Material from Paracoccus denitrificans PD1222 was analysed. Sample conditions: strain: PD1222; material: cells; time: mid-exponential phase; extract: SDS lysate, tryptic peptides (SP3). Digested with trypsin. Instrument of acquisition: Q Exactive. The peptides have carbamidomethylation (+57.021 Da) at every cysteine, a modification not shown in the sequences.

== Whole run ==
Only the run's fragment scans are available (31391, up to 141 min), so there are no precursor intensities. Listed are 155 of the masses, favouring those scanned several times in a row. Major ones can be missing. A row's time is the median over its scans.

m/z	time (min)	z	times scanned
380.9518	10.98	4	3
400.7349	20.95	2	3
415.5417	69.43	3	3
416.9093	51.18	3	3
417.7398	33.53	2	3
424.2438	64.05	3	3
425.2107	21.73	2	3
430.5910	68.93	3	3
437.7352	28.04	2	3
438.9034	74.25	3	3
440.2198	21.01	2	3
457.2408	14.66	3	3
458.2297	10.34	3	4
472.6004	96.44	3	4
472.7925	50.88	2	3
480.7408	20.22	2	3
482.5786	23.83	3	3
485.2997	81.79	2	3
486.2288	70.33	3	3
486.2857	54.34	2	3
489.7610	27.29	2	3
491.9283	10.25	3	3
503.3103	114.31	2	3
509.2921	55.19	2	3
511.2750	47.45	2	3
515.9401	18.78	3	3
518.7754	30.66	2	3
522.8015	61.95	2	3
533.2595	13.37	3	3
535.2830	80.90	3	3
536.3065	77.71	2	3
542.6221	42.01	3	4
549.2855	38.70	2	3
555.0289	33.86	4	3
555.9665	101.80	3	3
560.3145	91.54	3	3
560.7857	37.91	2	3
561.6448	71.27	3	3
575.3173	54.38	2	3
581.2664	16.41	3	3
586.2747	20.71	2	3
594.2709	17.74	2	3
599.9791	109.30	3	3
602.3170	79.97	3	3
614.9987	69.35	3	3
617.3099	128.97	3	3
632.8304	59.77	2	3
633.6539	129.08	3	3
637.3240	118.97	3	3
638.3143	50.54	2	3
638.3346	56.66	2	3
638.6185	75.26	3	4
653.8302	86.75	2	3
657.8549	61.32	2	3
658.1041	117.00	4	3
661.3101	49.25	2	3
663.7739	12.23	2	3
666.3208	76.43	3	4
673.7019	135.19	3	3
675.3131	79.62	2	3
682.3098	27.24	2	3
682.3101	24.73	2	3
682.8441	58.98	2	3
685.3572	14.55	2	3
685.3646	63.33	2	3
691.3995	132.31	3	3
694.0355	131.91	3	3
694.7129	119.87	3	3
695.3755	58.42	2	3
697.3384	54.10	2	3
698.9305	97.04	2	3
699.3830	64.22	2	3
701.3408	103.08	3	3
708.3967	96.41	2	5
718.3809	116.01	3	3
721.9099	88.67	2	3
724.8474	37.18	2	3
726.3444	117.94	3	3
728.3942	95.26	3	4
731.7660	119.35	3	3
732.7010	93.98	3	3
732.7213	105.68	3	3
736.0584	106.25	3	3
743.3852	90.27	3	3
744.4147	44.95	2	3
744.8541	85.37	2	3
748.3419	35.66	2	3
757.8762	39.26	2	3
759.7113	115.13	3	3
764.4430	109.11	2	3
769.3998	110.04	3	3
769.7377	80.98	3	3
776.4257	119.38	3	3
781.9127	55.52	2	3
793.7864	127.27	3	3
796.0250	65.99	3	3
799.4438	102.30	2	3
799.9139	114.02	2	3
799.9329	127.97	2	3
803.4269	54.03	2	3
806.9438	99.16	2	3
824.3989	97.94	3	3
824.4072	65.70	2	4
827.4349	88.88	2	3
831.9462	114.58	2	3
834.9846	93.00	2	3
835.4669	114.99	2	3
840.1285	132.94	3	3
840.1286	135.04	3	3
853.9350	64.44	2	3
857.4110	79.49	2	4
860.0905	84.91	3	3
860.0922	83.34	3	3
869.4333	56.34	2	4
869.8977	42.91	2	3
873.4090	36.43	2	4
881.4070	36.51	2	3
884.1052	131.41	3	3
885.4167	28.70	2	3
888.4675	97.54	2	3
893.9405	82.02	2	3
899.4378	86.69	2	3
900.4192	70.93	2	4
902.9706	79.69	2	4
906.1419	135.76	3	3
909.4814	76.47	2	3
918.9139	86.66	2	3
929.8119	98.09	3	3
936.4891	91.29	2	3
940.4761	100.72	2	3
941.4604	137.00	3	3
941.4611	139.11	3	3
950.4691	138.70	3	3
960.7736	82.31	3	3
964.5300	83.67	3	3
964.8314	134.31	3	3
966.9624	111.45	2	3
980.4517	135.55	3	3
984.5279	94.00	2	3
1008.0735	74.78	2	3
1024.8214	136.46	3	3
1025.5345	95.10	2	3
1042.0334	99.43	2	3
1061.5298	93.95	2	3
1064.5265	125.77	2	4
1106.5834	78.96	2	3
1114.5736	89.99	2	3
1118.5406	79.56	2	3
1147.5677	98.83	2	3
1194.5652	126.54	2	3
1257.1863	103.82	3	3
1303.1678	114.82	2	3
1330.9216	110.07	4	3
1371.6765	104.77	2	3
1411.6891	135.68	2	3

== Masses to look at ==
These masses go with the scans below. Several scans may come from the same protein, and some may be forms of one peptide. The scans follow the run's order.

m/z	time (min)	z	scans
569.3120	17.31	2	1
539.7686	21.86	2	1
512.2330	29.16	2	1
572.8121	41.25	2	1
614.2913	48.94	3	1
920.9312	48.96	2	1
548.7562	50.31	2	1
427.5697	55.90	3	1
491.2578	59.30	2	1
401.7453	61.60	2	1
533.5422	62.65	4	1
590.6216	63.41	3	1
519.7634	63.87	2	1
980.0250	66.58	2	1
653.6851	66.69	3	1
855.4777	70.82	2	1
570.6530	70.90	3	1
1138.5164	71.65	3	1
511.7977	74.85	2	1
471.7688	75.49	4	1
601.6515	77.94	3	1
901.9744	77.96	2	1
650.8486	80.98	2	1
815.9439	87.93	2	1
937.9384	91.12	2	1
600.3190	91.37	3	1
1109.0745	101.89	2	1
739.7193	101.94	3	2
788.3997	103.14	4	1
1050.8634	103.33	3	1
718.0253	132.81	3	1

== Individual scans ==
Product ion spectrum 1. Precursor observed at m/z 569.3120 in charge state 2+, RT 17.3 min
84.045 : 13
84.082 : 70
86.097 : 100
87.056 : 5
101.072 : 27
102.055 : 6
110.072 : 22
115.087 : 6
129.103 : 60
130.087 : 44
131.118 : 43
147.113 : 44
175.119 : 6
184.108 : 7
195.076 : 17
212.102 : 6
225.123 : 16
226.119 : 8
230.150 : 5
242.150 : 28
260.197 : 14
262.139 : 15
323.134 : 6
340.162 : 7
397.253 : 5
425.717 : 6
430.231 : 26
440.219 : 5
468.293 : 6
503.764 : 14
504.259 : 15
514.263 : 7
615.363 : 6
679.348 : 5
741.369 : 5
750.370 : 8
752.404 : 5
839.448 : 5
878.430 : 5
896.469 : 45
Assigned peaks: 147.113 = y1 +K | 260.197 = y2 +L | 397.253 = y3 +H | 468.293 = y4 +A | 615.363 = y5 +F | 839.448 = y7 +SH | 896.469 = y8 +G | 242.150 = b2 +LQ | 741.369 = b7 | 878.430 = b8 +H | 129.103 = y1-H2O | 130.087 = y1-NH3 | 503.764 = y9-H2O^2 | 504.259 = y9-NH3^2 | 225.123 = b2-NH3 | 84.045 = Q-NH3 immonium | 84.082 = K-NH3 immonium | 86.097 = L/I immonium | 101.072 = Q immonium | 110.072 = H immonium
Assignment: LQGSHFAHLK (confident, 99%)
Protein: Crotonyl-CoA reductase (Pden_3873, A1B8U5)

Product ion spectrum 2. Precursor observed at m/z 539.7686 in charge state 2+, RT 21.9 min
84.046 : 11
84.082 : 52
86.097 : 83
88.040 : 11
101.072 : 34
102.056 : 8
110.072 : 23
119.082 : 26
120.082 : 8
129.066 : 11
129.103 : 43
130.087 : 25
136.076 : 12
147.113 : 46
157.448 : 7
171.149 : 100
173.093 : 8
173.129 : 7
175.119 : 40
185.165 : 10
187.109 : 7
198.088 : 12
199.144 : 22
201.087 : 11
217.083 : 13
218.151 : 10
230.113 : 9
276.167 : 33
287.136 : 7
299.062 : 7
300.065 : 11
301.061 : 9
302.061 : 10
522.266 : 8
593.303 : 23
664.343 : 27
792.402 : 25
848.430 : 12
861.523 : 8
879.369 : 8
Assigned peaks: 175.119 = y1 +R | 522.266 = y4 +FAE | 593.303 = y5 +A | 664.343 = y6 +A | 792.402 = y7 +Q | 287.136 = b4 | 198.088 = b3-H2O | 84.046 = E-H2O immonium | 101.072 = Q immonium | 102.056 = E immonium | 120.082 = F immonium
Assignment: ASGAQAAFAER (confident, 99%)
Protein: DUF403 domain-containing protein (Pden_0824, A1B092)

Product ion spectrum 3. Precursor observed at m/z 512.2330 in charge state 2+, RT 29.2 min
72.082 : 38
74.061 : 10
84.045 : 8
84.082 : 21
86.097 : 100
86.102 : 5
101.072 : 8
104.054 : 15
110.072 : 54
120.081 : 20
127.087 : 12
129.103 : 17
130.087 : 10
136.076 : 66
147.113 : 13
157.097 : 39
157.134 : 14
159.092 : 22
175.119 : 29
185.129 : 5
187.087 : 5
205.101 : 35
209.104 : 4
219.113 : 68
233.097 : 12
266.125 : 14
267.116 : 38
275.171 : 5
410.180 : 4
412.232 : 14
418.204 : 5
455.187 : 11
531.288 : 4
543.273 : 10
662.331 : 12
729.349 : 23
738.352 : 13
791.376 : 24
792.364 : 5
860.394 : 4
Assigned peaks: 147.113 = y1 +K | 275.171 = y2 +Q | 412.232 = y3 +H | 543.273 = y4 +M | 729.349 = y5 +W | 860.394 = y6 +M | 129.103 = y1-H2O | 130.087 = y1-NH3 | 267.116 = a2 | 455.187 = int WMH | 84.045 = Q-NH3 immonium | 84.082 = K-NH3 immonium | 101.072 = Q immonium | 104.054 = M immonium | 110.072 = H immonium | 136.076 = Y immonium | 159.092 = W immonium
Assignment: YMWMHQK (confident, 99%)
Protein: Crotonyl-CoA reductase (Pden_3873, A1B8U5)

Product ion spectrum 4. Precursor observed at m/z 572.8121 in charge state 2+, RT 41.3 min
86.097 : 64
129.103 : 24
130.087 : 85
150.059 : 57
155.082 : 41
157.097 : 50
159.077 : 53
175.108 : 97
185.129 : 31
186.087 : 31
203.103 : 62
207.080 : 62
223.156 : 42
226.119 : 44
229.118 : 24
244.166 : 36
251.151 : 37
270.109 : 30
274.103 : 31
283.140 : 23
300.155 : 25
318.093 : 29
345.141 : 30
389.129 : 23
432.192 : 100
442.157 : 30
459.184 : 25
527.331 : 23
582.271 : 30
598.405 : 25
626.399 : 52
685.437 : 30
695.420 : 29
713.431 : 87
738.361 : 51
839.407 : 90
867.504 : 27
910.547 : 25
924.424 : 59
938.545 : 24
Assigned peaks: 150.059 = y1 +M | 207.080 = y2 +G | 432.192 = y5 +PGA | 527.331 = b5 | 626.399 = b6 +V | 713.431 = b7 +S | 867.504 = b9 +PG | 938.545 = b10 +A | 695.420 = b7-H2O | 598.405 = a6 | 685.437 = a7 | 910.547 = a10 | 186.087 = int GAG | 226.119 = int PGA | 283.140 = int PGAG
Assignment: RAVTVVSPGAGM (confident, 99%)
Protein: Peptidoglycan-associated lipoprotein (pal, A1AZV5)

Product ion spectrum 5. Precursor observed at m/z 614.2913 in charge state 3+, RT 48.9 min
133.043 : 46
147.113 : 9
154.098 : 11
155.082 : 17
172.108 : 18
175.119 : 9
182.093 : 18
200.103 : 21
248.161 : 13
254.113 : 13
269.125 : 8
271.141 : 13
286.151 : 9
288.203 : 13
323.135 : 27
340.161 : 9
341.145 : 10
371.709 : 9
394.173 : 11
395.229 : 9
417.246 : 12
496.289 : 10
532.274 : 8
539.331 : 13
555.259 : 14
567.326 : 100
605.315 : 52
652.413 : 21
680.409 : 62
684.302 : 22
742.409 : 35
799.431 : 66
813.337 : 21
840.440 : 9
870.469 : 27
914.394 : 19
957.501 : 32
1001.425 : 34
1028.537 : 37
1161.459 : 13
Assigned peaks: 147.113 = y1 +K | 248.161 = y2 +T | 395.229 = y3 +F | 555.259 = y4 +C | 684.302 = y5 +E | 914.394 = y7 +TE | 1001.425 = y8 +S | 1161.459 = y9 +C | 286.151 = b2 +ER | 496.289 = b4 +PL | 567.326 = b5 +A | 680.409 = b6 +I | 840.440 = b7 +C | 269.125 = b2-NH3 | 539.331 = a5 | 652.413 = a6 | 133.043 = C(cam) immonium
Assignment: ERPLAICSTEECFTK (confident, 99%)
Protein: Peptidoglycan-associated lipoprotein (pal, A1AZV5)

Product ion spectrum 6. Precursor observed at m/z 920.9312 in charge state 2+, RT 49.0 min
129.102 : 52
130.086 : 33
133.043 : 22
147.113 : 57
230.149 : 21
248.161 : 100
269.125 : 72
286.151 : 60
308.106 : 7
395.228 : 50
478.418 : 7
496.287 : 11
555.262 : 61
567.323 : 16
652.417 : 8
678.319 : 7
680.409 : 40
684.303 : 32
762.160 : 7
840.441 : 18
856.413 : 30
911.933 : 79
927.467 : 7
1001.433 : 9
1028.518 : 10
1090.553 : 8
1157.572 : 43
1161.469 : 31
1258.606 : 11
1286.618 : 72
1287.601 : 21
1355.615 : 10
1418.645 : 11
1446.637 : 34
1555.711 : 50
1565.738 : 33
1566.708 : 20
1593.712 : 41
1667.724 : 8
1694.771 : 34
The same neutral mass as scan 5, at another charge and at about the same time. The peaks in common include scan 5's b7, y1, y2, y3, y4, y5, y8 and y9.
Assigned peaks: 147.113 = y1 +K | 248.161 = y2 +T | 395.228 = y3 +F | 555.262 = y4 +C | 684.303 = y5 +E | 1001.433 = y8 +STE | 1161.469 = y9 +C | 1555.711 = y13 | 856.413 = y14^2 +R | 286.151 = b2 +ER | 496.287 = b4 +PL | 567.323 = b5 +A | 680.409 = b6 +I | 840.441 = b7 +C | 927.467 = b8 +S | 1028.518 = b9 +T | 1157.572 = b10 +E | 1286.618 = b11 +E | 1446.637 = b12 +C | 1593.712 = b13 +F | 1694.771 = b14 +T | 129.102 = y1-H2O | 130.086 = y1-NH3 | 230.149 = y2-H2O | 269.125 = b2-NH3 | 652.417 = a6 | 1258.606 = a11 | 1418.645 = a12 | 911.933 = parent-H2O^2 | 308.106 = int CF | 133.043 = C(cam) immonium
Assignment: ERPLAICSTEECFTK (confident, 99%)
Protein: Peptidoglycan-associated lipoprotein (pal, A1AZV5)

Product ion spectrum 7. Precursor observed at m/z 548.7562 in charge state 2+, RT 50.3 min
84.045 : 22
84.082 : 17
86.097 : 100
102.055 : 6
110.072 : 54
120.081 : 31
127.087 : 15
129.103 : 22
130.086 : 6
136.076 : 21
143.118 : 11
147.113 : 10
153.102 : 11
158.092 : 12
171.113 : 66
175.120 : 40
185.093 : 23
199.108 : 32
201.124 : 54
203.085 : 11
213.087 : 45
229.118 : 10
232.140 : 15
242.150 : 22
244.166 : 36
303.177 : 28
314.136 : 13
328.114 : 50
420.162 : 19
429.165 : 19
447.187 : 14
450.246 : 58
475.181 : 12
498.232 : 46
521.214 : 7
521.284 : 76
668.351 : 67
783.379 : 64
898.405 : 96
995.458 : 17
Assigned peaks: 175.120 = y1 +R | 232.140 = y2 +G | 303.177 = y3 +A | 450.246 = y4 +F | 521.284 = y5 +A | 668.351 = y6 +F | 783.379 = y7 +D | 898.405 = y8 +D | 995.458 = y9 +P | 498.232 = y9^2 | 199.108 = b2 +TP | 314.136 = b3 +D | 429.165 = b4 +D | 158.092 = y1-NH3 | 171.113 = a2 | 185.093 = int PD-CO | 213.087 = int PD | 328.114 = int PDD | 475.181 = int PDDF | 120.081 = F immonium
Assignment: TPDDFAFAGR (confident, 99%)
Protein: Secreted periplasmic protein (Pden_2766, A1B5Q6)

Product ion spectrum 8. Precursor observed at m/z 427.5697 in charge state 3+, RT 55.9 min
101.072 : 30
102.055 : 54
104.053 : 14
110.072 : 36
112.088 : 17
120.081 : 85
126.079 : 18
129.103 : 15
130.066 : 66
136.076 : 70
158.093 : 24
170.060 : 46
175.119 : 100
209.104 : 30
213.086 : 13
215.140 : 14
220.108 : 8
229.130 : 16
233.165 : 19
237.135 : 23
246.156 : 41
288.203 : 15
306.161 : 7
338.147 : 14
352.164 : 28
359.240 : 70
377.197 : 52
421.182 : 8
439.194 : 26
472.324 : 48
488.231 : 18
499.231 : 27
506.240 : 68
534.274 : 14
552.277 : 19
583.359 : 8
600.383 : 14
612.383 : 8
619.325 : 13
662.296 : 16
Assigned peaks: 175.119 = y1 +R | 246.156 = y2 +A | 359.240 = y3 +I | 472.324 = y4 +L | 600.383 = y5 +Q | 209.104 = b2 +AH | 338.147 = b3 +E | 439.194 = b4 +T | 552.277 = b5 +L | 158.093 = y1-NH3 | 229.130 = y2-NH3 | 583.359 = y5-NH3 | 421.182 = b4-H2O | 101.072 = Q immonium | 102.055 = E immonium | 110.072 = H immonium | 112.088 = R-NH3 immonium
Assignment: AHETLEQLIAR (confident, 99%)
Protein: DUF403 domain-containing protein (Pden_0824, A1B092)

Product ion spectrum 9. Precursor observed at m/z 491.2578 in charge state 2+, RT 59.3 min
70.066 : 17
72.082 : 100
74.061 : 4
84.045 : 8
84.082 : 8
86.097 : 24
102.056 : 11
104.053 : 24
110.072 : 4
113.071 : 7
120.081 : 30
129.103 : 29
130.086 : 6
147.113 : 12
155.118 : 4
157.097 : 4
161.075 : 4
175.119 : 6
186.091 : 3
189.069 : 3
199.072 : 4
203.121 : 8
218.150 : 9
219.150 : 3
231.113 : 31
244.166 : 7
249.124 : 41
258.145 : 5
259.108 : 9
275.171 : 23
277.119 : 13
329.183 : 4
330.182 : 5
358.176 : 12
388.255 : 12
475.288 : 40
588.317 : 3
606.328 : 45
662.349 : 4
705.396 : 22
Assigned peaks: 147.113 = y1 +K | 218.150 = y2 +A | 275.171 = y3 +G | 388.255 = y4 +L | 475.288 = y5 +S | 606.328 = y6 +M | 705.396 = y7 +V | 277.119 = b2 +EF | 129.103 = y1-H2O | 130.086 = y1-NH3 | 258.145 = y3-NH3 | 588.317 = y6-H2O | 259.108 = b2-H2O | 358.176 = b3-H2O | 102.056 = a1 | 249.124 = a2 | 329.183 = int SLGA | 72.082 = V immonium | 84.045 = E-H2O immonium | 84.082 = K-NH3 immonium | 86.097 = L/I immonium | 104.053 = M immonium | 120.081 = F immonium
Assignment: EFVMSLGAK (confident, 99%)
Protein: Crotonyl-CoA reductase (Pden_3873, A1B8U5)

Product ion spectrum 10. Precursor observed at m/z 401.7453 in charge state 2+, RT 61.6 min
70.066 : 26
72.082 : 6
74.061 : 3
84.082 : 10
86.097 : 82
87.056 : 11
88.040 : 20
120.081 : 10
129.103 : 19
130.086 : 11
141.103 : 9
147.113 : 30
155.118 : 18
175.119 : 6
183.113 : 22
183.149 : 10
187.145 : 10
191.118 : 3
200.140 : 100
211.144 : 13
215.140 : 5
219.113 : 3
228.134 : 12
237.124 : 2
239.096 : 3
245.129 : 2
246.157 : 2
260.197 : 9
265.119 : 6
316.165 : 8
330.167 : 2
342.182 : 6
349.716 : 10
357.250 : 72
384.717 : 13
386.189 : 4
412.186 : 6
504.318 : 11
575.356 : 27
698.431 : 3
Assigned peaks: 147.113 = y1 +K | 260.197 = y2 +L | 357.250 = y3 +P | 504.318 = y4 +F | 575.356 = y5 +A | 228.134 = b2 +NI | 129.103 = y1-H2O | 130.086 = y1-NH3 | 87.056 = a1 | 200.140 = a2 | 183.149 = int PL-CO | 191.118 = int AF-CO | 211.144 = int PL | 219.113 = int AF | 245.129 = int FP | 316.165 = int AFP | 70.066 = P immonium | 84.082 = K-NH3 immonium | 86.097 = L/I immonium | 120.081 = F immonium
Assignment: NIAFPLK (tentative, 50%); else NLAFPLK (tentative, 50%)
Protein: Mannitol ABC transporter ATP-binding protein / sorbitol ABC transporter ATP-binding protein (Pden_4178, A1B9P8)

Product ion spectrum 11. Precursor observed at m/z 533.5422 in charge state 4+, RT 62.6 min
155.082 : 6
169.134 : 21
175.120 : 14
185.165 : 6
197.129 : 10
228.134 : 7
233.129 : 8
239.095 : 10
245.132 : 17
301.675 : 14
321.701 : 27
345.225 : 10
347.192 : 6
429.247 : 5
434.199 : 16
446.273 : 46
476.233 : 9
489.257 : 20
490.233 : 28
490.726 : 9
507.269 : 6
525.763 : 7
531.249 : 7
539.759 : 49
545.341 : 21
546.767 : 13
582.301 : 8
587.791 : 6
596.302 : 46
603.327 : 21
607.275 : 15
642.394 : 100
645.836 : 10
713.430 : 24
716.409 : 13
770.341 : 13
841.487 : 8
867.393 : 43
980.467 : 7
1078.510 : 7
Assigned peaks: 175.120 = y1 +R | 345.225 = y3 +GL | 446.273 = y4 +T | 545.341 = y5 +V | 642.394 = y6 +P | 321.701 = y6^2 | 713.430 = y7 +A | 841.487 = y8 +Q | 1078.510 = b10 | 539.759 = b10^2 | 596.302 = b11^2 +L | 645.836 = b12^2 +V | 429.247 = y4-NH3 | 531.249 = b10-NH3^2 | 587.791 = b11-NH3^2 | 155.082 = int PG | 169.134 = int PV-CO | 197.129 = int PV | 228.134 = int VQ
Assignment: NEHKPGNMAVLVQAPVTGLR (confident, 99%)
Protein: Crotonyl-CoA reductase (Pden_3873, A1B8U5)
Probable co-eluting peptide: QAVAHLLPYMEAEK (3+), giving 347.192 = y3 | 476.233 = y4 | 507.269 = b5 | 607.275 = y5 | 770.341 = y6 | 867.393 = y7

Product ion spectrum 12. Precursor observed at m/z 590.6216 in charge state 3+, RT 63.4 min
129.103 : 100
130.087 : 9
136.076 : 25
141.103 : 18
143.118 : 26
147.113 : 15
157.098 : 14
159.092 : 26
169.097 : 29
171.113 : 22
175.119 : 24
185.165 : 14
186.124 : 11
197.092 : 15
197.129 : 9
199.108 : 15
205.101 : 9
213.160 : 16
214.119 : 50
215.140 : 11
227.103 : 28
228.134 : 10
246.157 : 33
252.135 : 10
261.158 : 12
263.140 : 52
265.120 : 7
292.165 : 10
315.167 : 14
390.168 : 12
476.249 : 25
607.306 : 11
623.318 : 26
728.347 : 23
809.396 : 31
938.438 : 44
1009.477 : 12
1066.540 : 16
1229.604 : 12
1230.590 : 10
Assigned peaks: 175.119 = y1 +R | 246.157 = y2 +A | 476.249 = y4 +TE | 623.318 = y5 +F | 809.396 = y6 +W | 938.438 = y7 +E | 1066.540 = y8 +K | 1229.604 = y9 +Y | 728.347 = y11^2 +PE | 214.119 = b2 +VN | 315.167 = b3 +T | 197.092 = b2-NH3 | 186.124 = a2 | 171.113 = int TP-CO | 199.108 = int TP | 227.103 = int PE | 292.165 = int YK | 390.168 = int PEY | 136.076 = Y immonium | 159.092 = W immonium
Assignment: VNTPEYKEWFTEAR (confident, 99%)
Protein: Crotonyl-CoA reductase (Pden_3873, A1B8U5)

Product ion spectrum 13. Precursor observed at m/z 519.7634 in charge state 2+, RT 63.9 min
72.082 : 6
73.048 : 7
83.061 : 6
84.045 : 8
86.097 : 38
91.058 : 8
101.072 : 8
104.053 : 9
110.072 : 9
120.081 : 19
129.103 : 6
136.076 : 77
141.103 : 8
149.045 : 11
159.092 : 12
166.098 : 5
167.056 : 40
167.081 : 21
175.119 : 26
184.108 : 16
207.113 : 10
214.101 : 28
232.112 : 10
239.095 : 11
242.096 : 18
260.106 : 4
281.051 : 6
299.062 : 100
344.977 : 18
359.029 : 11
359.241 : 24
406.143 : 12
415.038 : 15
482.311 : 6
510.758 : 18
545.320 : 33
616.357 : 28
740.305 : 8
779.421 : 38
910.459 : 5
Assigned peaks: 175.119 = y1 +R | 359.241 = y3 +AI | 545.320 = y4 +W | 616.357 = y5 +A | 779.421 = y6 +Y | 910.459 = y7 +M | 260.106 = b2 +QM | 242.096 = b2-H2O | 406.143 = b3-NH3 | 101.072 = a1 | 232.112 = a2 | 510.758 = parent-H2O^2 | 84.045 = Q-NH3 immonium | 86.097 = L/I immonium | 104.053 = M immonium | 136.076 = Y immonium | 159.092 = W immonium
Assignment: QMYAWAIR (confident, 99%)
Protein: Crotonyl-CoA reductase (Pden_3873, A1B8U5)

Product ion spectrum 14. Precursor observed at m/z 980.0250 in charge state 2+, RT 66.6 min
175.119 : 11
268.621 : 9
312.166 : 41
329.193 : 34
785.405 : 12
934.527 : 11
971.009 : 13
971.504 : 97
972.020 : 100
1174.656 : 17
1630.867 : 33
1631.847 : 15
Assigned peaks: 175.119 = y1 +R | 329.193 = y3 +PG | 1174.656 = y11 | 785.405 = b7 | 1630.867 = b15 | 312.166 = y3-NH3 | 971.009 = parent-H2O^2 | 971.504 = parent-NH3^2
Assignment: RANSVQEYLISQGIAPGR (tentative, 60%)
Protein: Peptidoglycan-associated lipoprotein (pal, A1AZV5), if the peptide is right

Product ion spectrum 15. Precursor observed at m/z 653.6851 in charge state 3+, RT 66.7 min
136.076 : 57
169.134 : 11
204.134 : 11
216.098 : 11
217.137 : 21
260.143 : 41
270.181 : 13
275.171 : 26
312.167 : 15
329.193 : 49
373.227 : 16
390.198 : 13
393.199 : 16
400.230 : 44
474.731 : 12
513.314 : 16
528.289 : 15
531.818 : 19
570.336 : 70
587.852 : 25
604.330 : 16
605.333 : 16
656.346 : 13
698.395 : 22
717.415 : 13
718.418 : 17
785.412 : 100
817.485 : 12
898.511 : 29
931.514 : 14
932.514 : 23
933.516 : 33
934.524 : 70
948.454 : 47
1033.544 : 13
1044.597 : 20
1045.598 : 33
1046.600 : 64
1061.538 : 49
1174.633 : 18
Assigned peaks: 329.193 = y3 +PGR | 400.230 = y4 +A | 513.314 = y5 +I | 570.336 = y6 +G | 698.395 = y7 +Q | 898.511 = y9 +IS | 528.289 = b5 | 656.346 = b6 +Q | 393.199 = b7^2 +E | 948.454 = b8 +Y | 474.731 = b8^2 | 1061.538 = b9 +L | 312.167 = y3-NH3 | 1033.544 = a9 | 216.098 = int SQ | 136.076 = Y immonium
Assignment: RANSVQEYLISQGIAPGR (confident, 99%)
Protein: Peptidoglycan-associated lipoprotein (pal, A1AZV5)
Probable co-eluting peptide: MKLDVITLDAGK (2+), giving 204.134 = y2 | 260.143 = b2 | 275.171 = y3 | 373.227 = b3 | 390.198 = y4 | 604.330 = y6 | 717.415 = y7 | 931.514 = y9 | 1044.597 = y10

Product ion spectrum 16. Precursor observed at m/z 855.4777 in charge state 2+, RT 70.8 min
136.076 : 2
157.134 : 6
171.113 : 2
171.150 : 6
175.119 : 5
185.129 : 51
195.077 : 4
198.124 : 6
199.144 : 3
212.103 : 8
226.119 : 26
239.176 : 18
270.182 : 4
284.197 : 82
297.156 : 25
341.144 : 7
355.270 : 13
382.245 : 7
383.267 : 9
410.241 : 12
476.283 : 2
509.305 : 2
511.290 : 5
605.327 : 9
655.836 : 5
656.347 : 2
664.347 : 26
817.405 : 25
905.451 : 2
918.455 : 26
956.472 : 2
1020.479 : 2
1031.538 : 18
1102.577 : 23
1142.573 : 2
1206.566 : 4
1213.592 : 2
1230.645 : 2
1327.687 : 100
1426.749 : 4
Assigned peaks: 175.119 = y1 +R | 476.283 = y4 +VTT | 605.327 = y5 +E | 817.405 = y7 +PD | 918.455 = y8 +T | 1031.538 = y9 +I | 1102.577 = y10 +A | 1230.645 = y11 +Q | 1327.687 = y12 +P | 664.347 = y12^2 | 1426.749 = y13 +V | 185.129 = b2 +IA | 284.197 = b3 +V | 383.267 = b4 +V | 655.836 = y12-NH3^2 | 157.134 = a2 | 355.270 = a4 | 171.113 = int AV | 171.150 = int VV-CO | 198.124 = int PQ-CO | 199.144 = int VV | 226.119 = int PQ | 270.182 = int AVV | 297.156 = int PQA | 410.241 = int PQAI | 511.290 = int PQAIT
Assignment: IAVVPQAITPDEVTTR (confident, 99%)
Protein: Secreted periplasmic protein (Pden_2766, A1B5Q6)
Probable co-eluting peptide: NPEYWDAANVVM[Oxidation]ER (2+), giving 212.103 = b2 | 341.144 = b3 | 905.451 = y8 | 1020.479 = y9 | 1206.566 = y10

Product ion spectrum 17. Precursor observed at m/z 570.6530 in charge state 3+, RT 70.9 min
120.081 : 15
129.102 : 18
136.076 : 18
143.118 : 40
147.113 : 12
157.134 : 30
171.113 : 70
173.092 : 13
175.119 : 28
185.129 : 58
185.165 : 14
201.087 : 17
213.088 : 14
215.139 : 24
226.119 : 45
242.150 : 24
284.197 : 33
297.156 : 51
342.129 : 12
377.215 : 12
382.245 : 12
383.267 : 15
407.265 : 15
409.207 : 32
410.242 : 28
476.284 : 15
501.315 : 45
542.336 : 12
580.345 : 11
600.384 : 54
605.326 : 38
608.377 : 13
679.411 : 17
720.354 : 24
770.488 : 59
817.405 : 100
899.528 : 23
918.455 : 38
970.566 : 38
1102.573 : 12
Same neutral mass as scan 16, at another charge and at about the same time. Shared peaks include that scan's b3, b4, y1, y4, y5, y7, y8 and y10.
Assigned peaks: 175.119 = y1 +R | 377.215 = y3 +TT | 476.284 = y4 +V | 605.326 = y5 +E | 720.354 = y6 +D | 817.405 = y7 +P | 409.207 = y7^2 | 918.455 = y8 +T | 1102.573 = y10 +AI | 185.129 = b2 +IA | 284.197 = b3 +V | 383.267 = b4 +V | 608.377 = b6 +PQ | 679.411 = b7 +A | 157.134 = a2 | 213.088 = int PD | 215.139 = int IT | 226.119 = int PQ | 297.156 = int PQA | 342.129 = int PDE | 410.242 = int PQAI
Assignment: IAVVPQAITPDEVTTR (confident, 99%)
Protein: Secreted periplasmic protein (Pden_2766, A1B5Q6)
Probable co-eluting peptide: VAAEGLVGVAVR (2+), giving 171.113 = b2 | 242.150 = b3 | 501.315 = y5 | 600.384 = y6 | 770.488 = y8 | 899.528 = y9 | 970.566 = y10

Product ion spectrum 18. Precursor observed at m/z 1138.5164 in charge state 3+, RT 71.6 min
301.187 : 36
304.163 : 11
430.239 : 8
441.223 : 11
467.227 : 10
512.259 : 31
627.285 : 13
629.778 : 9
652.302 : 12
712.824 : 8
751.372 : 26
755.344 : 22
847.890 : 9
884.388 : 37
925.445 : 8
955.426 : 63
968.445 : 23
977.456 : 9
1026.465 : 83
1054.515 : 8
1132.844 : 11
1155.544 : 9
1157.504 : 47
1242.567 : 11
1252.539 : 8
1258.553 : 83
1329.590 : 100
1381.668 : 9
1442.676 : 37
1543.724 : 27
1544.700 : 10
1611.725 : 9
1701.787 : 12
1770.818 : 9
Assigned peaks: 304.163 = y2 +ER | 441.223 = y3 +H | 512.259 = y4 +A | 627.285 = y5 +D | 755.344 = y6 +Q | 884.388 = y7 +E | 955.426 = y8 +A | 1026.465 = y9 +A | 1157.504 = y10 +M | 1258.553 = y11 +T | 629.778 = y11^2 | 1329.590 = y12 +A | 1442.676 = y13 +I | 1543.724 = y14 +T | 1701.787 = y16 +GT | 467.227 = b4 | 652.302 = b6 +GQ | 751.372 = b7 +V | 925.445 = b9 +SS | 1611.725 = b15 | 1155.544 = b11-H2O | 1242.567 = b12-H2O | 847.890 = b16-H2O^2 | 977.456 = b19-H2O^2 | 1132.844 = parent-NH3^3
Assignment: EVTHGQVSSFTSYSTTGTTIATMAAEQDAHER (fairly confident, 90%)
Protein: Secreted periplasmic protein (Pden_2766, A1B5Q6)

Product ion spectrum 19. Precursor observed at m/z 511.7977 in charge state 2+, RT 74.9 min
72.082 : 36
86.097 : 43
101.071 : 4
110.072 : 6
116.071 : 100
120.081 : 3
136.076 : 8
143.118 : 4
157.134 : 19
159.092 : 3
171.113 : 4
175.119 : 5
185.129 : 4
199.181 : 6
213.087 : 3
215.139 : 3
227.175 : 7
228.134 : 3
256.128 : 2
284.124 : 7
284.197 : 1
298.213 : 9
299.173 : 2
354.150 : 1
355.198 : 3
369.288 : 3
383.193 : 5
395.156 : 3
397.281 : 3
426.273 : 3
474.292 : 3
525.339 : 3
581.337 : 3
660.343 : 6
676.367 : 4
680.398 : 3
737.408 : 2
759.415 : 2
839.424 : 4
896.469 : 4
Assigned peaks: 116.071 = y1 +P | 215.139 = y2 +V | 227.175 = b2 +LL | 298.213 = b3 +A | 397.281 = b4 +V | 525.339 = b5 +Q | 383.193 = y4-H2O | 199.181 = a2 | 369.288 = a4 | 143.118 = int AV-CO | 157.134 = int LA-CO | 171.113 = int AV | 185.129 = int LA | 213.087 = int PD | 228.134 = int VQ | 284.124 = int PDA | 284.197 = int LAV | 299.173 = int AVQ | 72.082 = V immonium | 86.097 = L/I immonium | 101.071 = Q immonium
Assignment: LLAVQPDAVP (confident, 99%)
Protein: Secreted periplasmic protein (Pden_2766, A1B5Q6)

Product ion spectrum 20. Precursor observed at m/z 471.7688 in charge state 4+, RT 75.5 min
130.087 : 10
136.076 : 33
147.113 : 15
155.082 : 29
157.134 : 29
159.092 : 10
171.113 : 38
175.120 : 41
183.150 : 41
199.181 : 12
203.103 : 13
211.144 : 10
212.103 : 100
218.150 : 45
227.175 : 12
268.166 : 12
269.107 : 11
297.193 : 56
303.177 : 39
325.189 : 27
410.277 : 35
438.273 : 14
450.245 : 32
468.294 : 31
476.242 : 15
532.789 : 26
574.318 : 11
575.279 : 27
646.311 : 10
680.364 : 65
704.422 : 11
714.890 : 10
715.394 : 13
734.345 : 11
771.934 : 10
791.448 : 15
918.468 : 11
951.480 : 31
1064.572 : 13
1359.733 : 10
Assigned peaks: 147.113 = y1 +K | 218.150 = y2 +A | 468.294 = y4 +HI | 704.422 = y6 +HV | 791.448 = y7 +S | 951.480 = y8 +C | 476.242 = y8^2 | 1064.572 = y9 +I | 532.789 = y9^2 | 171.113 = b2 +LG | 325.189 = b4 +GP | 438.273 = b5 +L | 130.087 = y1-NH3 | 714.890 = y13-H2O^2 | 715.394 = y13-NH3^2 | 771.934 = y14-NH3^2 | 297.193 = a4 | 410.277 = a5 | 212.103 = int GGP | 268.166 = int GPL
Assignment: LGGPLPTAIICSHVHIAK (confident, 99%)
Protein: Transcriptional regulator, LacI family (Pden_2621, A1B5B4)

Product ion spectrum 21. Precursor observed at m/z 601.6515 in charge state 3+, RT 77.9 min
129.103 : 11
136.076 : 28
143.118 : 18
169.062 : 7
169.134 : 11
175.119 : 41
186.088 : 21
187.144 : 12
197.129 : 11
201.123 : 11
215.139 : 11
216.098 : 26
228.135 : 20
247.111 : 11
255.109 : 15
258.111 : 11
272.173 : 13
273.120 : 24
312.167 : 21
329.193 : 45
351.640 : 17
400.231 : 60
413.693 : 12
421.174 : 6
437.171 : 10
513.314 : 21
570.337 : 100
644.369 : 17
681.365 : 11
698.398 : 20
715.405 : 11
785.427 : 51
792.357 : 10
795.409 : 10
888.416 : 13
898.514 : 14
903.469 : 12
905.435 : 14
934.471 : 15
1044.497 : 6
Compared with scan 15, the neutral mass is about 156.10 Da lighter. Recurring here: scan 15's y3, y4, y5, y6, y7 and y9. Moved by the same mass: scan 15's b8 to 792.357 (b7 here), b9 to 905.435 (b8 here).
Assigned peaks: 175.119 = y1 +R | 329.193 = y3 +PG | 400.231 = y4 +A | 513.314 = y5 +I | 570.337 = y6 +G | 698.398 = y7 +Q | 785.427 = y8 +S | 898.514 = y9 +I | 186.088 = b2 +AN | 273.120 = b3 +S | 792.357 = b7 | 905.435 = b8 +L | 312.167 = y3-NH3 | 681.365 = y7-NH3 | 169.062 = b2-NH3 | 255.109 = b3-H2O | 888.416 = b8-NH3 | 201.123 = int IS | 216.098 = int SQ | 228.135 = int VQ | 258.111 = int QE | 421.174 = int QEY | 136.076 = Y immonium
Assignment: ANSVQEYLISQGIAPGR (confident, 99%)
Protein: Peptidoglycan-associated lipoprotein (pal, A1AZV5)

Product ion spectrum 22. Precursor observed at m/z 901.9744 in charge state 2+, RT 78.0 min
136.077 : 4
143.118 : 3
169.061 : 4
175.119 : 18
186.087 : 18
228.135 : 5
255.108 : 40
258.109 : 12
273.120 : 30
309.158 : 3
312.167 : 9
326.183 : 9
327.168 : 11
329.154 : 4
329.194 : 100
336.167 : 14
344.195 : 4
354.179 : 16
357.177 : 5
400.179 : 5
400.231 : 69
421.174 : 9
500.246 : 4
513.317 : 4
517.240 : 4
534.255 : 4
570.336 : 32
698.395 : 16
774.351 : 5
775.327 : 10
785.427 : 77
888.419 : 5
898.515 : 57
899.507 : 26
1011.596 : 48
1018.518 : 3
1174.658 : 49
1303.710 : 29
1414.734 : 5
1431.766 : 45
The same neutral mass as scan 21, at another charge and at about the same time. Shared peaks include that scan's y1, y3, y4, y5, y6, y7, y8 and y9.
Assigned peaks: 175.119 = y1 +R | 329.194 = y3 +PG | 400.231 = y4 +A | 513.317 = y5 +I | 570.336 = y6 +G | 698.395 = y7 +Q | 785.427 = y8 +S | 898.515 = y9 +I | 1011.596 = y10 +L | 1174.658 = y11 +Y | 1303.710 = y12 +E | 1431.766 = y13 +Q | 186.087 = b2 +AN | 273.120 = b3 +S | 500.246 = b5 +VQ | 1018.518 = b9 | 312.167 = y3-NH3 | 1414.734 = y13-NH3 | 169.061 = b2-NH3 | 255.108 = b3-H2O | 354.179 = b4-H2O | 775.327 = b7-NH3 | 888.419 = b8-NH3 | 228.135 = int VQ | 258.109 = int QE | 357.177 = int VQE | 421.174 = int QEY | 534.255 = int QEYL | 136.077 = Y immonium
Assignment: ANSVQEYLISQGIAPGR (confident, 99%)
Protein: Peptidoglycan-associated lipoprotein (pal, A1AZV5)

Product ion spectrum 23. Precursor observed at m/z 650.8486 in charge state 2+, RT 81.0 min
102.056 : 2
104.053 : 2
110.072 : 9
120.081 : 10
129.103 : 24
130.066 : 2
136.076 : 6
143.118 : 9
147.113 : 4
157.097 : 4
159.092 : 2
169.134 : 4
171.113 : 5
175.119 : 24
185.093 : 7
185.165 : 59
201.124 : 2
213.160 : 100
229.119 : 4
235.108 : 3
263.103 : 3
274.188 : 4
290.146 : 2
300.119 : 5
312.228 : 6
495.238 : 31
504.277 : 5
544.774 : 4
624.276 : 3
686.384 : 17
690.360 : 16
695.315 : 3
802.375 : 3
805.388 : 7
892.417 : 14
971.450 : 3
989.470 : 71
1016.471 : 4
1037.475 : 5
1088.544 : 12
Assigned peaks: 175.119 = y1 +R | 290.146 = y2 +D | 504.277 = y4 +TL | 690.360 = y5 +W | 805.388 = y6 +D | 892.417 = y7 +S | 989.470 = y8 +P | 495.238 = y8^2 | 1088.544 = y9 +V | 544.774 = y9^2 | 213.160 = b2 +LV | 312.228 = b3 +V | 185.165 = a2 | 157.097 = int PS-CO | 185.093 = int PS | 201.124 = int LD-CO | 229.119 = int LD | 300.119 = int PSD | 159.092 = W immonium
Assignment: LVVPSDWTLDR (confident, 99%)
Protein: ORF-3 family protein (Pden_1546, A1B2A2)

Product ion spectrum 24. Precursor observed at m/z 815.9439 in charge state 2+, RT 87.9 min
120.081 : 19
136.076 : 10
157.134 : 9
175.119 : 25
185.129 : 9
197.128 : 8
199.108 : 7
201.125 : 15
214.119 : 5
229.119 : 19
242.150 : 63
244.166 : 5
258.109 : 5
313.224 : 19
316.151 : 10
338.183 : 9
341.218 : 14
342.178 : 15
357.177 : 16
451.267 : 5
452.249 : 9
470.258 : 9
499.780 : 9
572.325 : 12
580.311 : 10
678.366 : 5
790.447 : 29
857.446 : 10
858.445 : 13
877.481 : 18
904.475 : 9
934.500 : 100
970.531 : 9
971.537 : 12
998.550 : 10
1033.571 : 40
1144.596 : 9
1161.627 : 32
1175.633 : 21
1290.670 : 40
Assigned peaks: 175.119 = y1 +R | 338.183 = y2 +Y | 451.267 = y3 +L | 580.311 = y4 +E | 790.447 = y6 +PL | 877.481 = y7 +S | 934.500 = y8 +G | 1033.571 = y9 +V | 1161.627 = y10 +Q | 1290.670 = y11 +E | 242.150 = b3 +AGL | 341.218 = b4 +V | 470.258 = b5 +E | 1144.596 = y10-NH3 | 452.249 = b5-H2O | 313.224 = a4 | 201.125 = int VE-CO | 229.119 = int VE | 258.109 = int EQ | 357.177 = int VEQ | 136.076 = Y immonium
Assignment: AGLVEQVGSPLELYR (confident, 99%)
Protein: Mannitol ABC transporter ATP-binding protein / sorbitol ABC transporter ATP-binding protein (Pden_4178, A1B9P8)

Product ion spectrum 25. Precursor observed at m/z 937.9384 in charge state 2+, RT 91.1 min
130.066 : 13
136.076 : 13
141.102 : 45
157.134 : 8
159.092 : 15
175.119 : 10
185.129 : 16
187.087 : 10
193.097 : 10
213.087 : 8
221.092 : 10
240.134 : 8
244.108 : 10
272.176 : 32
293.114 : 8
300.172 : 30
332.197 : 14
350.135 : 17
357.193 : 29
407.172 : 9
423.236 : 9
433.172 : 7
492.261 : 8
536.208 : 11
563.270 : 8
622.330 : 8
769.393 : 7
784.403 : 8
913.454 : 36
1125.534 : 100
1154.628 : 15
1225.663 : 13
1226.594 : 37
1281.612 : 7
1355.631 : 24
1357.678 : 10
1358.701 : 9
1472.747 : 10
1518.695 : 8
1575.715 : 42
Assigned peaks: 175.119 = y1 +R | 423.236 = y3 +FT | 622.330 = y5 +AQ | 769.393 = y6 +F | 913.454 = y8 +GS | 1125.534 = y10 +PD | 563.270 = y10^2 | 1226.594 = y11 +T | 1355.631 = y12 +E | 1518.695 = y13 +Y | 1575.715 = y14 +G | 300.172 = b2 +IW | 357.193 = b3 +G | 272.176 = a2 | 193.097 = int GY-CO | 213.087 = int PD | 221.092 = int GY | 244.108 = int WG | 293.114 = int YE | 350.135 = int GYE | 407.172 = int WGY | 136.076 = Y immonium | 159.092 = W immonium
Assignment: IWGYETPDGSFAQFTR (confident, 99%)
Protein: Crotonyl-CoA reductase (Pden_3873, A1B8U5)

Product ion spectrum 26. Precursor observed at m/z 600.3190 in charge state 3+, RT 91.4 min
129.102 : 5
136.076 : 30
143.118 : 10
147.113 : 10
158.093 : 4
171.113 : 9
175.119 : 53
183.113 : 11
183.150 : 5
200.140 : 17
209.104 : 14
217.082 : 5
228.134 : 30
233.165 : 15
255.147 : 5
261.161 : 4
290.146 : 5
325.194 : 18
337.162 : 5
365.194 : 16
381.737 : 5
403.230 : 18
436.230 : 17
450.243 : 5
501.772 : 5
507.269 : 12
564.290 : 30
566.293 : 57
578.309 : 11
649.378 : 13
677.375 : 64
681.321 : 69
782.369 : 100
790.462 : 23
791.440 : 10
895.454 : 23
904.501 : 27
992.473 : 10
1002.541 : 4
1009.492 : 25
Assigned peaks: 175.119 = y1 +R | 290.146 = y2 +D | 403.230 = y3 +L | 566.293 = y4 +Y | 681.321 = y5 +D | 782.369 = y6 +T | 895.454 = y7 +L | 1009.492 = y8 +N | 228.134 = b2 +VQ | 365.194 = b3 +H | 436.230 = b4 +A | 507.269 = b5 +A | 564.290 = b6 +G | 677.375 = b7 +I | 790.462 = b8 +L | 904.501 = b9 +N | 158.093 = y1-NH3 | 992.473 = y8-NH3 | 200.140 = a2 | 649.378 = a7 | 143.118 = int GI-CO | 171.113 = int GI | 209.104 = int HA | 217.082 = int TD | 337.162 = int QHA | 136.076 = Y immonium
Assignment: VQHAAGILNLTDYLDR (confident, 99%)
Protein: Mannitol ABC transporter ATP-binding protein / sorbitol ABC transporter ATP-binding protein (Pden_4178, A1B9P8)

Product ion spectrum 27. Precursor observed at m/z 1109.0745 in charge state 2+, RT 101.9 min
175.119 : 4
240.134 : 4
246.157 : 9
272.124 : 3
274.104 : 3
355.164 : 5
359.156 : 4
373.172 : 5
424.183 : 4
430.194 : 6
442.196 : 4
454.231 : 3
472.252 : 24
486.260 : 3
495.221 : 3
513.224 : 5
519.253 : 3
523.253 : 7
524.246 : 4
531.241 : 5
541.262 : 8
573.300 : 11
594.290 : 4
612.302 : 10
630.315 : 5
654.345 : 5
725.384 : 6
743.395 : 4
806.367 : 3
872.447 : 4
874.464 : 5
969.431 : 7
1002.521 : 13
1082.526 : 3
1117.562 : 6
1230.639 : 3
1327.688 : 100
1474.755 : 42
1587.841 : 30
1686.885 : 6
Assigned peaks: 175.119 = y1 +R | 246.157 = y2 +A | 472.252 = y4 +PE | 573.300 = y5 +T | 874.464 = y8 +STL | 1002.521 = y9 +Q | 1230.639 = y11 +LD | 1327.688 = y12 +P | 1474.755 = y13 +F | 1587.841 = y14 +L | 430.194 = b5 | 531.241 = b6 +T | 630.315 = b7 +V | 743.395 = b8 +L | 240.134 = b3-H2O | 612.302 = b7-H2O | 725.384 = b8-H2O | 872.447 = b9-H2O | 272.124 = int VGD | 274.104 = int GDT | 359.156 = int SVGD | 373.172 = int VGDT | 454.231 = int PLDQ | 541.262 = int PLDQS
Assignment: ASVGDTVLFPLDQSTLTPEAR (confident, 98%)
Protein: Peptidoglycan-associated lipoprotein (pal, A1AZV5)

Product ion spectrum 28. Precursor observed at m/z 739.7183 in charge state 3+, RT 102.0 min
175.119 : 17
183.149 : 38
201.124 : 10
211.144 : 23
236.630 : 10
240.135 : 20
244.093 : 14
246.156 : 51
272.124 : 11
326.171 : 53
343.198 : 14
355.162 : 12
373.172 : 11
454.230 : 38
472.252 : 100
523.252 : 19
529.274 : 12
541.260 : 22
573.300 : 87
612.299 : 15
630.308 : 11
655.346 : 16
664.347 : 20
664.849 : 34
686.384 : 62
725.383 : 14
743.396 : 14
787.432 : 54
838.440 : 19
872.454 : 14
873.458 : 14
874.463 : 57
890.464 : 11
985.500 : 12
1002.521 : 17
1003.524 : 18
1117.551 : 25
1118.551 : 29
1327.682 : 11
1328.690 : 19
The same neutral mass as scan 27, in a different charge state and at about the same time. Shared peaks include that scan's b8, y1, y2, y4, y5, y8, y9 and y12.
Assigned peaks: 175.119 = y1 +R | 246.156 = y2 +A | 472.252 = y4 +PE | 236.630 = y4^2 | 573.300 = y5 +T | 686.384 = y6 +L | 787.432 = y7 +T | 874.463 = y8 +S | 1002.521 = y9 +Q | 1117.551 = y10 +D | 1327.682 = y12 +PL | 664.347 = y12^2 | 630.308 = b7 | 743.396 = b8 +L | 890.464 = b9 +F | 985.500 = y9-NH3 | 655.346 = y12-H2O^2 | 240.135 = b3-H2O | 612.299 = b7-H2O | 725.383 = b8-H2O | 872.454 = b9-H2O | 183.149 = int PL-CO | 201.124 = int TV | 211.144 = int PL | 244.093 = int DQ | 272.124 = int VGD | 326.171 = int PLD | 373.172 = int VGDT | 454.230 = int PLDQ | 541.260 = int PLDQS | 873.458 = b9-H2O+i | 1003.524 = y9+i | 1118.551 = y10+i
Assignment: ASVGDTVLFPLDQSTLTPEAR (confident, 98%)
Protein: Peptidoglycan-associated lipoprotein (pal, A1AZV5)

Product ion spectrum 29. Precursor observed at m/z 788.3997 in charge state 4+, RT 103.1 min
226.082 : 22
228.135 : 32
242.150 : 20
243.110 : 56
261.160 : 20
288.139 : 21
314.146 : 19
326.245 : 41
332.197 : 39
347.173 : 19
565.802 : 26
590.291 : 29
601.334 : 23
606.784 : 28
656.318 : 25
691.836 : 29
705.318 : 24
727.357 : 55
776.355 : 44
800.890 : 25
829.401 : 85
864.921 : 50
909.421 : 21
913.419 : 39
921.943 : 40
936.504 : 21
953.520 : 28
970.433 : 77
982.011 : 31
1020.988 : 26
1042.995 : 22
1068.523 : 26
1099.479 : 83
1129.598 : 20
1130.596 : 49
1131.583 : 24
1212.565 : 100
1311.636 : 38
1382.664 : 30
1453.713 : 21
Assigned peaks: 590.291 = y5 | 705.318 = y6 +D | 776.355 = y7 +A | 913.419 = y8 +H | 970.433 = y9 +G | 1099.479 = y10 +E | 1212.565 = y11 +I | 606.784 = y11^2 | 1311.636 = y12 +V | 656.318 = y12^2 | 1382.664 = y13 +A | 691.836 = y13^2 | 1453.713 = y14 +A | 727.357 = y14^2 | 800.890 = y15^2 +F | 829.401 = y16^2 +G | 864.921 = y17^2 +A | 921.943 = y18^2 +N | 1042.995 = y20^2 +NQ | 326.245 = b3 +VIL | 953.520 = b9 | 936.504 = b9-NH3 | 228.135 = int LN | 242.150 = int AAV | 243.110 = int NQ | 314.146 = int ANQ | 347.173 = int AGFA
Assignment: VILANQAGWLNQNAGFAAVIEGHADEQGTR (confident, 99%)
Protein: Peptidoglycan-associated lipoprotein (pal, A1AZV5)

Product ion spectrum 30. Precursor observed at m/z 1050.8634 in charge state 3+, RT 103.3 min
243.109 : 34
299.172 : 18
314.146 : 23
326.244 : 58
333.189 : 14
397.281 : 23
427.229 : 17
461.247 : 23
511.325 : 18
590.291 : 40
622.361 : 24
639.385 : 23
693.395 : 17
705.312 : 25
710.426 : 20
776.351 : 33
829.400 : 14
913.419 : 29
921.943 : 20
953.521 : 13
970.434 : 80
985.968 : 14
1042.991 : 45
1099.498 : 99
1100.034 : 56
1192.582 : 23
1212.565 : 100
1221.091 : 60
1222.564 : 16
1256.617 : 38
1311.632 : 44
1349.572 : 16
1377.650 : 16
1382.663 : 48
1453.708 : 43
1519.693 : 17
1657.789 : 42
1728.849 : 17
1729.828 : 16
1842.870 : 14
The same neutral mass as scan 29, at another charge and at about the same time. Recurring here: that scan's y9, y11, y12, y13, y14, y16^2, y18^2 and y20^2.
Assigned peaks: 333.189 = y3 +GTR | 461.247 = y4 +Q | 590.291 = y5 +E | 705.312 = y6 +D | 776.351 = y7 +A | 913.419 = y8 +H | 970.434 = y9 +G | 1212.565 = y11 +IE | 1311.632 = y12 +V | 1382.663 = y13 +A | 1453.708 = y14 +A | 1657.789 = y16 +GF | 829.400 = y16^2 | 1728.849 = y17 +A | 1842.870 = y18 +N | 921.943 = y18^2 | 985.968 = y19^2 +Q | 1042.991 = y20^2 +N | 1192.582 = y22^2 +WL | 1221.091 = y23^2 +G | 1256.617 = y24^2 +A | 1377.650 = y26^2 +NQ | 326.244 = b3 +VIL | 397.281 = b4 +A | 511.325 = b5 +N | 639.385 = b6 +Q | 710.426 = b7 +A | 953.521 = b9 +GW | 622.361 = b6-NH3 | 693.395 = b7-NH3 | 243.109 = int NQ | 299.172 = int LAN | 314.146 = int ANQ | 427.229 = int LANQ
Assignment: VILANQAGWLNQNAGFAAVIEGHADEQGTR (confident, 99%)
Protein: Peptidoglycan-associated lipoprotein (pal, A1AZV5)

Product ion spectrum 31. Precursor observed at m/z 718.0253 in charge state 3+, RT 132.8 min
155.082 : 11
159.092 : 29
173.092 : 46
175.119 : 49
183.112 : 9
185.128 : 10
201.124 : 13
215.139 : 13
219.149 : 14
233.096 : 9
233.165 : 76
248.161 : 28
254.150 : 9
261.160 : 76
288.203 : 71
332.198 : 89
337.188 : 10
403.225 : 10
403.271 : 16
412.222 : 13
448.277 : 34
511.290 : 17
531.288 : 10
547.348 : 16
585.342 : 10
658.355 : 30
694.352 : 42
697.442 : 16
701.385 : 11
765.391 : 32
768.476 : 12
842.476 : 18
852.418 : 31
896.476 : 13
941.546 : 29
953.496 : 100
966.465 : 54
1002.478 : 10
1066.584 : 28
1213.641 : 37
Assigned peaks: 175.119 = y1 +R | 288.203 = y2 +L | 531.288 = y4 +QD | 694.352 = y5 +Y | 765.391 = y6 +A | 852.418 = y7 +S | 966.465 = y8 +N | 173.092 = b2 +TA | 701.385 = b7 | 155.082 = b2-H2O | 159.092 = W immonium
Assignment: TALTSQVWDALNSAYQDLR (confident, 99%)
Protein: DUF403 domain-containing protein (Pden_0824, A1B092)
Probable co-eluting peptide: IFAVPGVTGVFLGSDFVTVTK (3+), giving 248.161 = y2 | 261.160 = b2 | 332.198 = b3 | 448.277 = y4 | 547.348 = y5 | 585.342 = b6 | 842.476 = b9 | 896.476 = y8 | 941.546 = b10 | 953.496 = y9 | 1066.584 = y10 | 1213.641 = y11

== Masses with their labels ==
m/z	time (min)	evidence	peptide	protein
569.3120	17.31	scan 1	LQGSHFAHLK	Crotonyl-CoA reductase (A1B8U5)
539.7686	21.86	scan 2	ASGAQAAFAER	DUF403 domain-containing protein (A1B092)
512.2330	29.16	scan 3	YMWMHQK	Crotonyl-CoA reductase (A1B8U5)
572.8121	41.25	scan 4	RAVTVVSPGAGM	pal
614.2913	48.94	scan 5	ERPLAICSTEECFTK	pal
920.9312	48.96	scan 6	ERPLAICSTEECFTK	pal
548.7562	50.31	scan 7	TPDDFAFAGR	Secreted periplasmic protein (A1B5Q6)
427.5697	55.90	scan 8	AHETLEQLIAR	DUF403 domain-containing protein (A1B092)
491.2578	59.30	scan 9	EFVMSLGAK	Crotonyl-CoA reductase (A1B8U5)
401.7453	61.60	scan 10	NIAFPLK (I or L uncertain)	Mannitol ABC transporter ATP-binding protein / sorbitol ABC transporter ATP-binding protein (A1B9P8)
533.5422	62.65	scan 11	NEHKPGNMAVLVQAPVTGLR	Crotonyl-CoA reductase (A1B8U5)
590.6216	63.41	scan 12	VNTPEYKEWFTEAR	Crotonyl-CoA reductase (A1B8U5)
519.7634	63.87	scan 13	QMYAWAIR	Crotonyl-CoA reductase (A1B8U5)
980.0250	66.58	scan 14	RANSVQEYLISQGIAPGR (uncertain)	pal, if the peptide is right
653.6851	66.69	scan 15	RANSVQEYLISQGIAPGR	pal
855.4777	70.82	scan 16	IAVVPQAITPDEVTTR	Secreted periplasmic protein (A1B5Q6)
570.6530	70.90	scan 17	IAVVPQAITPDEVTTR	Secreted periplasmic protein (A1B5Q6)
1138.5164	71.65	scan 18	EVTHGQVSSFTSYSTTGTTIATMAAEQDAHER	Secreted periplasmic protein (A1B5Q6)
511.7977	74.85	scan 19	LLAVQPDAVP	Secreted periplasmic protein (A1B5Q6)
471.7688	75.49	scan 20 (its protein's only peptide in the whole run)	LGGPLPTAIICSHVHIAK	Transcriptional regulator, LacI family (A1B5B4) (rests on one peptide)
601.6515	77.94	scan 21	ANSVQEYLISQGIAPGR	pal
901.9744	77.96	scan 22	ANSVQEYLISQGIAPGR	pal
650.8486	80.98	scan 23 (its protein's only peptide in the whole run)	LVVPSDWTLDR	ORF-3 family protein (A1B2A2) (rests on one peptide)
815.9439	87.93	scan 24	AGLVEQVGSPLELYR	Mannitol ABC transporter ATP-binding protein / sorbitol ABC transporter ATP-binding protein (A1B9P8)
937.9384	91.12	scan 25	IWGYETPDGSFAQFTR	Crotonyl-CoA reductase (A1B8U5)
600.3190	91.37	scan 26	VQHAAGILNLTDYLDR	Mannitol ABC transporter ATP-binding protein / sorbitol ABC transporter ATP-binding protein (A1B9P8)
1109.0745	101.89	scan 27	ASVGDTVLFPLDQSTLTPEAR	pal
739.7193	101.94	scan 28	ASVGDTVLFPLDQSTLTPEAR	pal
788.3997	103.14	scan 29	VILANQAGWLNQNAGFAAVIEGHADEQGTR	pal
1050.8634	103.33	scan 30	VILANQAGWLNQNAGFAAVIEGHADEQGTR	pal
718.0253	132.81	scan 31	TALTSQVWDALNSAYQDLR	DUF403 domain-containing protein (A1B092)

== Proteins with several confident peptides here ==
- Scans 1, 3, 9, 11, 12, 13 and 25: 7 peptides of Crotonyl-CoA reductase (Pden_3873, A1B8U5). These scans cover residues 34-41, 153-168, 249-257, 274-287, 345-351, 353-362 and 399-418 of its 429 residues.
- Scans 2, 8 and 31: 3 peptides of DUF403 domain-containing protein (Pden_0824, A1B092). These scans cover residues 52-62, 102-120 and 272-282 of its 319 residues.
- Scans 4, 5, 6, 15, 21, 22, 27, 28, 29 and 30: 6 peptides of Peptidoglycan-associated lipoprotein (pal, A1AZV5). These scans cover residues 59-109, 119-136, 145-159 and 162-173 of its 173 residues. Scan 14 may belong here too.
- Scans 7, 16, 17, 18 and 19: 4 peptides of Secreted periplasmic protein (Pden_2766, A1B5Q6). These scans cover residues 44-53, 74-89, 108-139 and 152-161 of its 161 residues.
- Scans 10, 24 and 26: 3 peptides of Mannitol ABC transporter ATP-binding protein / sorbitol ABC transporter ATP-binding protein (Pden_4178, A1B9P8). These scans cover residues 95-101, 114-129 and 209-223 of its 332 residues.